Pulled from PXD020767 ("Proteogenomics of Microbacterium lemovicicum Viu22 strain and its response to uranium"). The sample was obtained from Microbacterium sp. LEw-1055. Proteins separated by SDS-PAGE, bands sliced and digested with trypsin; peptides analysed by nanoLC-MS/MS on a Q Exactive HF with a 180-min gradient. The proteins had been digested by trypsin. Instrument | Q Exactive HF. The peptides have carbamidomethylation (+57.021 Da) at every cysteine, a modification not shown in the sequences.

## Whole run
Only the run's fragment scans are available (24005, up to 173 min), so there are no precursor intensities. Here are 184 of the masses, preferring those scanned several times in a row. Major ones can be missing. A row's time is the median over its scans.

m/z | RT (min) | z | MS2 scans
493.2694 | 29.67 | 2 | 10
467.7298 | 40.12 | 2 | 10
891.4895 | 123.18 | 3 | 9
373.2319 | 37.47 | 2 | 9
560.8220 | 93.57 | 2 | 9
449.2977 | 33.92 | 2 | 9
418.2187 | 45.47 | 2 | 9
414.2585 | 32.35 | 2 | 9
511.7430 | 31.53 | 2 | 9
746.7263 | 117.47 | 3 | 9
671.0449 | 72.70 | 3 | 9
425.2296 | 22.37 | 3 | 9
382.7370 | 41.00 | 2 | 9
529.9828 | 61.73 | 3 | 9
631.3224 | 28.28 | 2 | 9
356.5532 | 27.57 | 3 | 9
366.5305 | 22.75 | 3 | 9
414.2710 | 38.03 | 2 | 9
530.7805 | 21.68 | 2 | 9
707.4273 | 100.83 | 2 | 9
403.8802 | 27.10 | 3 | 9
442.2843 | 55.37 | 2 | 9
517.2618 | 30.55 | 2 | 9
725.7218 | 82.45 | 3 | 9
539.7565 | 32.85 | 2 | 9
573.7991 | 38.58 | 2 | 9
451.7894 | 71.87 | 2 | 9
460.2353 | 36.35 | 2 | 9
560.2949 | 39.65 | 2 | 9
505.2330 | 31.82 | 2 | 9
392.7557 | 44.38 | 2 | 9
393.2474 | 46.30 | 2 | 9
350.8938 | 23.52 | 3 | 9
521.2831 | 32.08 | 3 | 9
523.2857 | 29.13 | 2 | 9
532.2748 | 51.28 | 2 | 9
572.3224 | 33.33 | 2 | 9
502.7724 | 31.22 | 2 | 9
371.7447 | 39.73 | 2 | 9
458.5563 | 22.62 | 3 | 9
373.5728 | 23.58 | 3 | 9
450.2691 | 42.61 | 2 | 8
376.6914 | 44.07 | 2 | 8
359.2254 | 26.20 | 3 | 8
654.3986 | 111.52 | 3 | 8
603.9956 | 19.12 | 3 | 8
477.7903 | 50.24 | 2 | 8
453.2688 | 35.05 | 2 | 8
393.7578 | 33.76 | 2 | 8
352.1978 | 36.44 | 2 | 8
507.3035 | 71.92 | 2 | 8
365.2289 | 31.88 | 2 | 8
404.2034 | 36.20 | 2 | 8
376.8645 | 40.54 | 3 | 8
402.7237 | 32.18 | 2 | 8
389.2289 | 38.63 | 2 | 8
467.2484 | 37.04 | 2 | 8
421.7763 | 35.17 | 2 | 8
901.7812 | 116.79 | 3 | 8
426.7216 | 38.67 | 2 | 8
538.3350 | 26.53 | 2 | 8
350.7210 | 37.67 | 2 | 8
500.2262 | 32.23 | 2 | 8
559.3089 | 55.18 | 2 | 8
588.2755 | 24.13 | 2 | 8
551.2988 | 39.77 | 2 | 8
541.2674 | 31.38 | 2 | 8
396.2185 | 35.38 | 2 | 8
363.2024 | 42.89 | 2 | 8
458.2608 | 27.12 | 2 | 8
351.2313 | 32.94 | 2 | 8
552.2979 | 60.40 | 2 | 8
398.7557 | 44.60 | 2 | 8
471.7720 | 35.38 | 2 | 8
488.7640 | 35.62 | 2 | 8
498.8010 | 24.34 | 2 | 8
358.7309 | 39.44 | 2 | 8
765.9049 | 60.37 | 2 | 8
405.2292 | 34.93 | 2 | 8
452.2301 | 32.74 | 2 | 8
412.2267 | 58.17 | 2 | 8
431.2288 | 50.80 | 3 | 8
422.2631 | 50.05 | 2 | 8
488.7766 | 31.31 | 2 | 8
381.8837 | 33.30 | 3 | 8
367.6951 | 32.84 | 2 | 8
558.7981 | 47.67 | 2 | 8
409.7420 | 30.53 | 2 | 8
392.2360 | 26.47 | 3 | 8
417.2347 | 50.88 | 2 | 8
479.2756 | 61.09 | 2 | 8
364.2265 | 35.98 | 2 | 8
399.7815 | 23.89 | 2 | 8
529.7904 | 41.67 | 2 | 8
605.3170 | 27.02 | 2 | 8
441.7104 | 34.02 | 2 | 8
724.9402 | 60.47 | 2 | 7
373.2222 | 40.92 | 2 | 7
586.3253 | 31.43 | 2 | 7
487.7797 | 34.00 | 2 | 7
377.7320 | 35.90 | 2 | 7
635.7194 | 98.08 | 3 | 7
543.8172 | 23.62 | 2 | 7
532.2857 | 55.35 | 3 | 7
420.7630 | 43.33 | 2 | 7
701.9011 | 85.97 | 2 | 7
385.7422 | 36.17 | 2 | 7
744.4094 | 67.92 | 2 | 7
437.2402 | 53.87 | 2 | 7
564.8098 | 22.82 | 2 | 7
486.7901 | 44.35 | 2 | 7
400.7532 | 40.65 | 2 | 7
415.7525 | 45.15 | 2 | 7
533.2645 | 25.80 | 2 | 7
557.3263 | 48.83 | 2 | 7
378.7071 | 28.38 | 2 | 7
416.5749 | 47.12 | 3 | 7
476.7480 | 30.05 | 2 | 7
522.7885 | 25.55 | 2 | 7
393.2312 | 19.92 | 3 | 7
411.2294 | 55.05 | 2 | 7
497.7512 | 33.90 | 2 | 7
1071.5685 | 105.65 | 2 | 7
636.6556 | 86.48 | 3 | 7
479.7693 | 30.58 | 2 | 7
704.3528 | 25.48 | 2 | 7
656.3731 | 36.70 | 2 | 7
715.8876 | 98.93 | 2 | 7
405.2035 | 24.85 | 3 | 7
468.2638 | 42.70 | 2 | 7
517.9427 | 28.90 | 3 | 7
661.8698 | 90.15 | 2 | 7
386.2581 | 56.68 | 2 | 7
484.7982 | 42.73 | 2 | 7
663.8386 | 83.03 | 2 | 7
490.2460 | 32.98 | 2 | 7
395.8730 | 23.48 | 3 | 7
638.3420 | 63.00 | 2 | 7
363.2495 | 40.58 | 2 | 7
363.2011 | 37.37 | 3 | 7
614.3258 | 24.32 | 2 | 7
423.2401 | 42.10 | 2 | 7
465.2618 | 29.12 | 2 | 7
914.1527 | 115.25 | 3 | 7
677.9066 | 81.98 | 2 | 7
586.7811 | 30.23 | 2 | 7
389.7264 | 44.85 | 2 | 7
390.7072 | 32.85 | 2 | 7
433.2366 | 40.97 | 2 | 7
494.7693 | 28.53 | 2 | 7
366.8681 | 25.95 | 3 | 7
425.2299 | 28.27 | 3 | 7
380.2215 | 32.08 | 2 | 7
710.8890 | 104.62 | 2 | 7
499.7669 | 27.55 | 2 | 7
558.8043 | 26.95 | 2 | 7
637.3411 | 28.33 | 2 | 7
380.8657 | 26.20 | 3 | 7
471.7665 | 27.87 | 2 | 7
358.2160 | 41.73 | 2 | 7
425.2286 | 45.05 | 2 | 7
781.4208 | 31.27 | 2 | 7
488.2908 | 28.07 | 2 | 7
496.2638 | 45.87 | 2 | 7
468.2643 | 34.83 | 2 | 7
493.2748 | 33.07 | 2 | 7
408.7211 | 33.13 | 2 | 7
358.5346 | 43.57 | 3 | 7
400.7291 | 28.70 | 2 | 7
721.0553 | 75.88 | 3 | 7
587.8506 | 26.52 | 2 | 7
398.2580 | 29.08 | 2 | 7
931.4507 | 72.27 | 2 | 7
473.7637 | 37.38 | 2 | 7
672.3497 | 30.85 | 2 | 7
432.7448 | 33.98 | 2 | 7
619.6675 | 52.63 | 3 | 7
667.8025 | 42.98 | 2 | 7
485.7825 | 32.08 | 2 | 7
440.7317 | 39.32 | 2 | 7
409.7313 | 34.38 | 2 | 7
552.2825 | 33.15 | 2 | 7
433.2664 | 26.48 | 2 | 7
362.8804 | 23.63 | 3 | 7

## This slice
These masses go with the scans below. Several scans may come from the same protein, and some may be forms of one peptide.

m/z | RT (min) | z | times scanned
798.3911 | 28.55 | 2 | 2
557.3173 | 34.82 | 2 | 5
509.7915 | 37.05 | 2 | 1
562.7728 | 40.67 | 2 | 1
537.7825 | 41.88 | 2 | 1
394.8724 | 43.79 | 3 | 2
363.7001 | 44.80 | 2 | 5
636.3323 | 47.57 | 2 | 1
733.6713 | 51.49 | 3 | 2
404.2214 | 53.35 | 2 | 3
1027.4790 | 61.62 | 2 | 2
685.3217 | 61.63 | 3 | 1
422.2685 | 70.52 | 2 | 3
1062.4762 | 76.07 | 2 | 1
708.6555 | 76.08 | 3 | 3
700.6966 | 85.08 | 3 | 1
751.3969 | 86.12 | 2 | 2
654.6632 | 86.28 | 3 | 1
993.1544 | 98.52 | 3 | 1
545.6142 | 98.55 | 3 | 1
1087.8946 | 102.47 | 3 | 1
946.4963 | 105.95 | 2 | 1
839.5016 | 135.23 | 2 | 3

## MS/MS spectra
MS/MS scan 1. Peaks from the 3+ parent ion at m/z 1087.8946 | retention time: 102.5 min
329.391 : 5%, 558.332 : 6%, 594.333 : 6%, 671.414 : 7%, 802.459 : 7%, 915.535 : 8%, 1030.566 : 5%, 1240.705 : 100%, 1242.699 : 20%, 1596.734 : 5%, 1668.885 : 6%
Peak assignments: y5 at 558.33 | y6 +I at 671.41 | y7 +M at 802.46 | y8 +L at 915.54 | y9 +D at 1030.57 | y11 +PL at 1240.71
Sequence: ALATAGHSIAASHGYADGEQIPLDLMIAAIQR (tentative, 60%)

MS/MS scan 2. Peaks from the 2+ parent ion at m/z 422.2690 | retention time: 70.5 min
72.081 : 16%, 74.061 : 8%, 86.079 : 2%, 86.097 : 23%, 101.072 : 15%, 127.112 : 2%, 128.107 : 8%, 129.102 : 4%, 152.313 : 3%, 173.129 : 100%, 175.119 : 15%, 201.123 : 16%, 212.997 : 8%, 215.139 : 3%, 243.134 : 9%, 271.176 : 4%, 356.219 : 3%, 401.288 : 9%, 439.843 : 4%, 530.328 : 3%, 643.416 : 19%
Peak assignments: y1 +R at 175.12 | y3 +LL at 401.29 | y4 +E at 530.33 | y5 +L at 643.42 | b2 +TV at 201.12 | y2-NH3 at 271.18 | a1 at 74.06 | a2 at 173.13 | int LE-CO at 215.14 | int LE at 243.13 | int LEL at 356.22 | Imm-V at 72.08 | Imm-L/I at 86.10
Sequence: TVLELLR (firm, 98%)

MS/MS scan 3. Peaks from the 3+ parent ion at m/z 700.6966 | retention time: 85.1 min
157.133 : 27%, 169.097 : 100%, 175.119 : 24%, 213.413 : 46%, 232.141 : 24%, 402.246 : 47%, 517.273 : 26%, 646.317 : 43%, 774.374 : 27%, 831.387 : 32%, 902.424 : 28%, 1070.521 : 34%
Peak assignments: y1 +R at 175.12 | y2 +G at 232.14 | y4 +AV at 402.25 | y5 +D at 517.27 | y6 +E at 646.32 | y7 +Q at 774.37 | y8 +G at 831.39 | y9 +A at 902.42 | y11 +PA at 1070.52 | a2 at 157.13 | int AP at 169.10
Sequence: LAGFLQSELAPAAGQEDAVGR (good, 90%)

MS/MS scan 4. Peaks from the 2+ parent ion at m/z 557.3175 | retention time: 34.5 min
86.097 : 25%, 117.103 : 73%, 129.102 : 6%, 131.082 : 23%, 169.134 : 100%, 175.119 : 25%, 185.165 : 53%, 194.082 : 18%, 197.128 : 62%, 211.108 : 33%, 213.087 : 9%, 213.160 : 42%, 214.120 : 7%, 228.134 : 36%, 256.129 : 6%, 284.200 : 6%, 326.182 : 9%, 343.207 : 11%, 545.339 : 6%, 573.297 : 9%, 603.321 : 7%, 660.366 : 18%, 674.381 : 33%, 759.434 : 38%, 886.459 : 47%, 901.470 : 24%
Peak assignments: y1 +R at 175.12 | y3 +PA at 343.21 | y5 +TE at 573.30 | y9 at 901.47 | b2 +VL at 213.16 | b3 +A at 284.20 | y3-NH3 at 326.18 | a2 at 185.17 | Imm-L/I at 86.10
Sequence: VLAASVTEPAR (firm, 99%)

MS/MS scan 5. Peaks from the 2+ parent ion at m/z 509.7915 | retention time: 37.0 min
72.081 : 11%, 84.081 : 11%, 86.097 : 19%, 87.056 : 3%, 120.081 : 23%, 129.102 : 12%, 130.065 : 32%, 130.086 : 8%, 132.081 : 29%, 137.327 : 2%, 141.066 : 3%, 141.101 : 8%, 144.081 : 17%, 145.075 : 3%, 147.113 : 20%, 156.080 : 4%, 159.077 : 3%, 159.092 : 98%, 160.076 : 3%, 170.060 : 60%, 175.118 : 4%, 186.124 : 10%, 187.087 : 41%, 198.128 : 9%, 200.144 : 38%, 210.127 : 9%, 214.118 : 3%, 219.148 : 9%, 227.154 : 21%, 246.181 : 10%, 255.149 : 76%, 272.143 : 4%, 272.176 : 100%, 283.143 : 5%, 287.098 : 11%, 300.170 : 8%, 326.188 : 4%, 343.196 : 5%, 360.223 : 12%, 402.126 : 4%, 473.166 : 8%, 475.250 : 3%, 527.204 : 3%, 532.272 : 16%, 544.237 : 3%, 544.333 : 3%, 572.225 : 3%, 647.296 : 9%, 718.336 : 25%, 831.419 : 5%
Peak assignments: none
Sequence: no reliable match
Several fragments fit a peptide of similar m/z: WIADGDNVK/2 at m/z 509.25, with y1 at 147.11 | y2 at 246.18 | b2 at 300.17 | y3 at 360.22 | y4 at 475.25 | y5 at 532.27 | y6 at 647.30 | y7 at 718.34 | y8 at 831.42

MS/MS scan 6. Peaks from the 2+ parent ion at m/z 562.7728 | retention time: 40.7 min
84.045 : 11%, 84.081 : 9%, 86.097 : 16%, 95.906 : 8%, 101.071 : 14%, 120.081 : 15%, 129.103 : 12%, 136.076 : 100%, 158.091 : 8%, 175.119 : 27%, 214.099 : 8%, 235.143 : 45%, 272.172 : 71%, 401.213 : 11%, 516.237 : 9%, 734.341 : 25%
Peak assignments: y1 +R at 175.12 | y2 +P at 272.17 | y3 +E at 401.21 | y4 +D at 516.24 | y6 +AF at 734.34 | y1-NH3 at 158.09 | a2 at 235.14 | Imm-E-H2O at 84.05 | Imm-Q at 101.07 | Imm-F at 120.08 | Imm-Y at 136.08
Sequence: YVQAFDEPR (firm, 99%)

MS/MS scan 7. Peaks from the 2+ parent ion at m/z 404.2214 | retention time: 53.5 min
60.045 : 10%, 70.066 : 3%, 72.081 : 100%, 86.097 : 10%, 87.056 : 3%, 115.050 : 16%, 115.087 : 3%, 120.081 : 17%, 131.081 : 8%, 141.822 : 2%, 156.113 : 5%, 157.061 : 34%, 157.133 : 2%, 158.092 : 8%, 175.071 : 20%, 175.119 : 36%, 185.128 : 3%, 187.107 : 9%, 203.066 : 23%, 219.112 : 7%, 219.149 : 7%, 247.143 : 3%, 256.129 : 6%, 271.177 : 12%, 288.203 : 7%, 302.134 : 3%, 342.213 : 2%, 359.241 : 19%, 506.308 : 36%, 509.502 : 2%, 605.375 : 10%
Peak assignments: y1 +R at 175.12 | y2 +L at 288.20 | y3 +A at 359.24 | y4 +F at 506.31 | y5 +V at 605.38 | b2 +SD at 203.07 | b3 +V at 302.13 | y1-NH3 at 158.09 | y2-NH3 at 271.18 | y3-NH3 at 342.21 | a1 at 60.05 | a2 at 175.07 | int AL-CO at 157.13 | int AL at 185.13 | int FA at 219.11 | int VF-CO at 219.15 | int VF at 247.14 | Imm-V at 72.08 | Imm-L/I at 86.10 | Imm-F at 120.08
Sequence: SDVFALR (firm, 99%)

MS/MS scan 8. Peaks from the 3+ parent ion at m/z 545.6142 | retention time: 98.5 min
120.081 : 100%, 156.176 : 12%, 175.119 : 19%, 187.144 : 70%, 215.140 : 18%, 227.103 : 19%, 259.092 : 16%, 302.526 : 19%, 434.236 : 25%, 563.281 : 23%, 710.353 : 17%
Peak assignments: y1 +R at 175.12 | y4 +SAT at 434.24 | y5 +E at 563.28 | y6 +F at 710.35 | b2 +TI at 215.14 | a2 at 187.14 | int PE at 227.10 | int EE at 259.09 | Imm-F at 120.08
Sequence: TIEEIPELFESATR (good, 90%)

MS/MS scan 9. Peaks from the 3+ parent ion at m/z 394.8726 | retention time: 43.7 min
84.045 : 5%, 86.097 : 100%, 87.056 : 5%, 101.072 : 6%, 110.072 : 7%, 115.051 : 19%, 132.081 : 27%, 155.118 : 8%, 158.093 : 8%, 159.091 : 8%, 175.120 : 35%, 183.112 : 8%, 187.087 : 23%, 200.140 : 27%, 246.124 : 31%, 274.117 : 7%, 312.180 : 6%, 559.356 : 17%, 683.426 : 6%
Peak assignments: none
Sequence: none found

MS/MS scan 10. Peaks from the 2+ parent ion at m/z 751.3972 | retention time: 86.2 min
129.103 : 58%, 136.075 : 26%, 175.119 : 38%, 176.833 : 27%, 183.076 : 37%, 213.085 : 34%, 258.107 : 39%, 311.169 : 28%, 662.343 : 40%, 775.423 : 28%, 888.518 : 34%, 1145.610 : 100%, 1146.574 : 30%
Peak assignments: y1 +R at 175.12 | y6 at 662.34 | y7 +I at 775.42 | y8 +L at 888.52 | y11 +GAE at 1145.61 | b3 +EAG at 258.11 | b2-H2O at 183.08
Sequence: EAGVGAELIASVTER (good, 90%)

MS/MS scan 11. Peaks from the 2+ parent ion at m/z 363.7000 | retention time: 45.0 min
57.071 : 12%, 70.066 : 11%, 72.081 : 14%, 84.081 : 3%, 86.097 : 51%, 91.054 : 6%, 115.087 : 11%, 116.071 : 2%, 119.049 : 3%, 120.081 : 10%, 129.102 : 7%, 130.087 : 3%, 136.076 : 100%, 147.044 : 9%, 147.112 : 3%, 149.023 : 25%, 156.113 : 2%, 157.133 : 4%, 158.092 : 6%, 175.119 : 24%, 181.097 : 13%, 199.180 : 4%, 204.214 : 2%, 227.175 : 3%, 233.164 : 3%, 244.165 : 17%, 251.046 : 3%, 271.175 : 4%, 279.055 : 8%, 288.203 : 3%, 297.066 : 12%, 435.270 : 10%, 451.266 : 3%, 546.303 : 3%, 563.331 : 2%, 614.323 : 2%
Peak assignments: none
Sequence: no reliable match

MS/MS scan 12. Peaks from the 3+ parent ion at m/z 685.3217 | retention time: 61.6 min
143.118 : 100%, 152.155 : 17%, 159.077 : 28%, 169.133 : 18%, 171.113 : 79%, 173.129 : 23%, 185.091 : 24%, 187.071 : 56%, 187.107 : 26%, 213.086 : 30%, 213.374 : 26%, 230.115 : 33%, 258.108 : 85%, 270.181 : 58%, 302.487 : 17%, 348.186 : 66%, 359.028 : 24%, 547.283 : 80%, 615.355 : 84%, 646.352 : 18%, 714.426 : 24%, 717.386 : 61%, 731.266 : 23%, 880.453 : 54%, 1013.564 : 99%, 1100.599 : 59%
Peak assignments: y4 at 348.19 | y6 +AQ at 547.28 | y7 +V at 646.35 | y8 +A at 717.39 | y9 +Y at 880.45 | b2 +AD at 187.07 | b3 +A at 258.11 | y2-NH3 at 187.11 | b8-H2O at 731.27 | a2 at 159.08 | a3 at 230.12 | int SP at 185.09
Sequence: ADAMSADSPVTQYAVAQSGGK (good, 90%)
Further peaks fit a co-eluting peptide: GIVSPTTVGIAAAGR/2 at m/z 685.39, with b2 at 171.11 | b3 at 270.18 | y7 at 615.36 | y8 at 714.43 | y12 at 1100.60

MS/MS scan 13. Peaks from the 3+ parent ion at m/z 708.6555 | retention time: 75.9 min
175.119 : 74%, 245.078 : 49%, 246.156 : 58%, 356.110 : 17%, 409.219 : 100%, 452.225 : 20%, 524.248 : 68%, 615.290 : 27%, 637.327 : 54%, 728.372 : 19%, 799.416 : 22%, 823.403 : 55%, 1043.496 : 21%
Peak assignments: y1 +R at 175.12 | y2 +A at 246.16 | y3 +Y at 409.22 | y4 +D at 524.25 | y5 +L at 637.33 | y7 +DA at 823.40 | b5 at 452.23 | b6 +Y at 615.29 | b7 +L at 728.37 | b8 +A at 799.42 | int ED at 245.08
Sequence: SGVAHYLAEDEEDALDYAR (firm, 99%)

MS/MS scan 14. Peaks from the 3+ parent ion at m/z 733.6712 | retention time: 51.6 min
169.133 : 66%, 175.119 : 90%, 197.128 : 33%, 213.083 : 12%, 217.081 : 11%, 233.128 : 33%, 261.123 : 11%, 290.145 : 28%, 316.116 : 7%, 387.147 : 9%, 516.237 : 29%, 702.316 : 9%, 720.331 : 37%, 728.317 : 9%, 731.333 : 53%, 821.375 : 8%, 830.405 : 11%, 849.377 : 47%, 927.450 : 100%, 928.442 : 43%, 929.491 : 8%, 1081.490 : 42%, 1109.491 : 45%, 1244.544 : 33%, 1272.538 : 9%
Peak assignments: y1 +R at 175.12 | y2 +D at 290.15 | y4 +PE at 516.24 | y6 +NT at 731.33 | y7 +V at 830.41 | y8 +P at 927.45 | b6 at 720.33 | b7 +E at 849.38 | b9 +PY at 1109.49 | b10 +Y at 1272.54 | b6-H2O at 702.32 | a7 at 821.38 | a9 at 1081.49 | int PV-CO at 169.13 | int PV at 197.13 | int PY-CO at 233.13 | int PY at 261.12
Sequence: FATREDEPYYPVNTPEDR (firm, 99%)

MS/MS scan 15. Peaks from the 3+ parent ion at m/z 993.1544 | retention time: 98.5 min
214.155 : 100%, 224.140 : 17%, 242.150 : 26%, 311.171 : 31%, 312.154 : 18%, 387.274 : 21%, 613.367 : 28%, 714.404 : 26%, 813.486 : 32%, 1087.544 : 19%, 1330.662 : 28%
Peak assignments: y3 +IVR at 387.27 | y5 +PE at 613.37 | y6 +T at 714.40 | y7 +V at 813.49 | y11 at 1330.66 | b2 +QL at 242.15 | y18-NH3++ at 1087.54 | b2-H2O at 224.14 | b3-H2O at 311.17 | b3-NH3 at 312.15 | a2 at 214.16
Sequence: QLSLEESLEFAREDECVEVTPEIVR (good, 90%)

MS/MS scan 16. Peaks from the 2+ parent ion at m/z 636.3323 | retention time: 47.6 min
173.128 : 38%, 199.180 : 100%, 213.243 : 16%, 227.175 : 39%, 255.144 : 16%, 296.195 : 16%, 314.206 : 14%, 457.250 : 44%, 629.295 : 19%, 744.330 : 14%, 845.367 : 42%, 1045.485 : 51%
Peak assignments: y4 at 457.25 | y6 +GD at 629.30 | y7 +D at 744.33 | y8 +T at 845.37 | y10 +SI at 1045.49 | b2 +LI at 227.18 | b3 +S at 314.21 | y2-NH3 at 255.14 | b3-H2O at 296.20 | a2 at 199.18
Sequence: LISITDGDGQPR (firm, 99%)

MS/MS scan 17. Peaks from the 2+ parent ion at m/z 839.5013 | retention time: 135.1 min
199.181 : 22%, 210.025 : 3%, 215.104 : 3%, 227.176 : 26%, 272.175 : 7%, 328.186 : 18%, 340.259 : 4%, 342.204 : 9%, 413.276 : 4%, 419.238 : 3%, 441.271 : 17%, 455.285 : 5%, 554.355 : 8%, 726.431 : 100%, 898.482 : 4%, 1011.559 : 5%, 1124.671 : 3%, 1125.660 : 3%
Peak assignments: y2 +PR at 272.18 | y3 +F at 419.24 | y6 +PPL at 726.43 | y8 +GD at 898.48 | y9 +L at 1011.56 | b2 +LI at 227.18 | b3 +L at 340.26 | b4 +D at 455.29 | b5 +V at 554.36 | a2 at 199.18 | int DV at 215.10 | int LDV at 328.19 | int ILD at 342.20 | int ILDV at 441.27
Sequence: LILDVLLGDPPLFPR (firm, 99%)
Protein: Glucose-6-phosphate dehydrogenase (zwf, A0ACD4BAP3, Microbacterium maritypicum)

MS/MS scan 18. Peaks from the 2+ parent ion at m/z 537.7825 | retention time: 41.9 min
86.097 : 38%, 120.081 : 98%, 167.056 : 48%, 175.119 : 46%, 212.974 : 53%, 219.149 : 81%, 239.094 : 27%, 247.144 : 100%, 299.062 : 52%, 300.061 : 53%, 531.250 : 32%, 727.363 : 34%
Peak assignments: y1 +R at 175.12 | y5 at 531.25 | y7 +PV at 727.36 | b2 +FV at 247.14 | a2 at 219.15 | Imm-F at 120.08
Sequence: FVTPVSPGDR (good, 90%)
Protein: Phenylacetic acid degradation bifunctional protein PaaZ (DC432_05875, A0A2T7WPR6, Microbacterium testaceum)

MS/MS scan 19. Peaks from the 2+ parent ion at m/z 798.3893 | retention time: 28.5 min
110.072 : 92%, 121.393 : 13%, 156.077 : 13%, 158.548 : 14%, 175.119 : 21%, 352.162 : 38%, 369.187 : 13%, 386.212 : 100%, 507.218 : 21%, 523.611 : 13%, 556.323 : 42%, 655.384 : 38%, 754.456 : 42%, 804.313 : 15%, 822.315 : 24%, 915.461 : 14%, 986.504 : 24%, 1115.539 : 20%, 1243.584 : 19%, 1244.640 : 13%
Peak assignments: none
Sequence: none found

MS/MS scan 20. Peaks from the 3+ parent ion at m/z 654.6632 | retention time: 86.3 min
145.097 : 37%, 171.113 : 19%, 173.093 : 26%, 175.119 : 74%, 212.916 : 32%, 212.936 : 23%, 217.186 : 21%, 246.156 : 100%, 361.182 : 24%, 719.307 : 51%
Peak assignments: y1 +R at 175.12 | y2 +A at 246.16 | y3 +D at 361.18 | b2 +LG at 171.11
Sequence: LGMTRPVDFLIGADDDAR (good, 90%)

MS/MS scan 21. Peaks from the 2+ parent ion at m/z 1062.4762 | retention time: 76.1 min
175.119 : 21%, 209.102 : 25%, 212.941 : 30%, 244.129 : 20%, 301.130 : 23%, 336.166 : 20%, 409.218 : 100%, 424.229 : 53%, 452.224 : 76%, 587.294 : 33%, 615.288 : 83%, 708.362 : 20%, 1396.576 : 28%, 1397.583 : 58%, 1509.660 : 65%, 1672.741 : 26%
The same neutral mass as scan 13, at another charge and at about the same time. Shared peaks include that scan's b5, b6, y1 and y3.
Peak assignments: y1 +R at 175.12 | y3 +YA at 409.22 | y6 +ALD at 708.36 | y12 at 1396.58 | y13 +L at 1509.66 | y14 +Y at 1672.74 | b3 +SGV at 244.13 | b5 +AH at 452.22 | b6 +Y at 615.29 | a5 at 424.23 | a6 at 587.29 | int AH at 209.10 | int HY at 301.13
Sequence: SGVAHYLAEDEEDALDYAR (good, 90%)

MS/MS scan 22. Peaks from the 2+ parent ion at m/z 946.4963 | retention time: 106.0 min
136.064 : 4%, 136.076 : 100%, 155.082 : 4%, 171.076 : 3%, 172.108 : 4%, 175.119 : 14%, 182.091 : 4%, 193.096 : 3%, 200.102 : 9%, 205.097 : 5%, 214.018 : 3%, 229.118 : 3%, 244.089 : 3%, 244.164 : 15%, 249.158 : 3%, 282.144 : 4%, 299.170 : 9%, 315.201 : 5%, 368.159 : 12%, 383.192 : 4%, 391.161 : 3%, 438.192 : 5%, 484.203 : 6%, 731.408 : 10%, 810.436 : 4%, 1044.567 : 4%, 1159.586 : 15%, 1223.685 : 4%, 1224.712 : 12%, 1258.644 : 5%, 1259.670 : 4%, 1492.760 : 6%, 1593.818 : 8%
Peak assignments: y1 +R at 175.12 | y7 at 731.41 | y10 +VVD at 1044.57 | y11 +D at 1159.59 | y12 +V at 1258.64 | y14 +SF at 1492.76 | y15 +T at 1593.82 | b2 +QA at 200.10 | b3 +V at 299.17 | b2-H2O at 182.09 | b3-NH3 at 282.14 | b4-NH3 at 383.19 | a2 at 172.11
Sequence: QAVTSFVDVVDSAAVLDR (good, 90%)

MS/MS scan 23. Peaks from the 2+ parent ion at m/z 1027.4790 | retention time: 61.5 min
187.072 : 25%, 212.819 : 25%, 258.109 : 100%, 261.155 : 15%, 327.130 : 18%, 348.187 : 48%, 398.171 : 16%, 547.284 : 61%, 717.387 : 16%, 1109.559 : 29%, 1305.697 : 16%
Same neutral mass as scan 12, in a different charge state and at about the same time. Shared peaks include scan 12's b2, b3, y4, y6 and y8.
Peak assignments: y3 +GGK at 261.16 | y4 +S at 348.19 | y6 +AQ at 547.28 | y8 +AV at 717.39 | y11 +TQY at 1109.56 | b2 +AD at 187.07 | b3 +A at 258.11
Sequence: ADAMSADSPVTQYAVAQSGGK (good, 90%)

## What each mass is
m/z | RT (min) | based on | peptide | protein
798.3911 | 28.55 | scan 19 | unassigned | -
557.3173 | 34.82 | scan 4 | VLAASVTEPAR | -
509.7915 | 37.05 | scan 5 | unassigned | -
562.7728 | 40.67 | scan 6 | YVQAFDEPR | -
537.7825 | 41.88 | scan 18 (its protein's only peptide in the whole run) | FVTPVSPGDR | Phenylacetic acid degradation bifunctional protein PaaZ (A0A2T7WPR6) (rests on one peptide)
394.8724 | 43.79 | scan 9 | unassigned | -
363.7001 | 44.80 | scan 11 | unassigned | -
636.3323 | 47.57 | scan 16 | LISITDGDGQPR | -
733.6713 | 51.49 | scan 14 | FATREDEPYYPVNTPEDR | -
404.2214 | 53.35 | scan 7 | SDVFALR | -
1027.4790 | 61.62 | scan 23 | ADAMSADSPVTQYAVAQSGGK | -
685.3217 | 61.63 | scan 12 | ADAMSADSPVTQYAVAQSGGK | -
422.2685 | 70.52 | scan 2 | TVLELLR | -
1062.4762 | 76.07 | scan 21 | SGVAHYLAEDEEDALDYAR | -
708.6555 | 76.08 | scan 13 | SGVAHYLAEDEEDALDYAR | -
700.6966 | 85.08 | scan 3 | LAGFLQSELAPAAGQEDAVGR | -
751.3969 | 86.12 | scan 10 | EAGVGAELIASVTER | -
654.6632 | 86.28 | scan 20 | LGMTRPVDFLIGADDDAR | -
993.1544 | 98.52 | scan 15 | QLSLEESLEFAREDECVEVTPEIVR | -
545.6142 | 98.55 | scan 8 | TIEEIPELFESATR | -
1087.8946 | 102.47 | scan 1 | ALATAGHSIAASHGYADGEQIPLDLMIAAIQR (uncertain) | -
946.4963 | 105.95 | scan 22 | QAVTSFVDVVDSAAVLDR | -
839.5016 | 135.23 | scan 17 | LILDVLLGDPPLFPR | zwf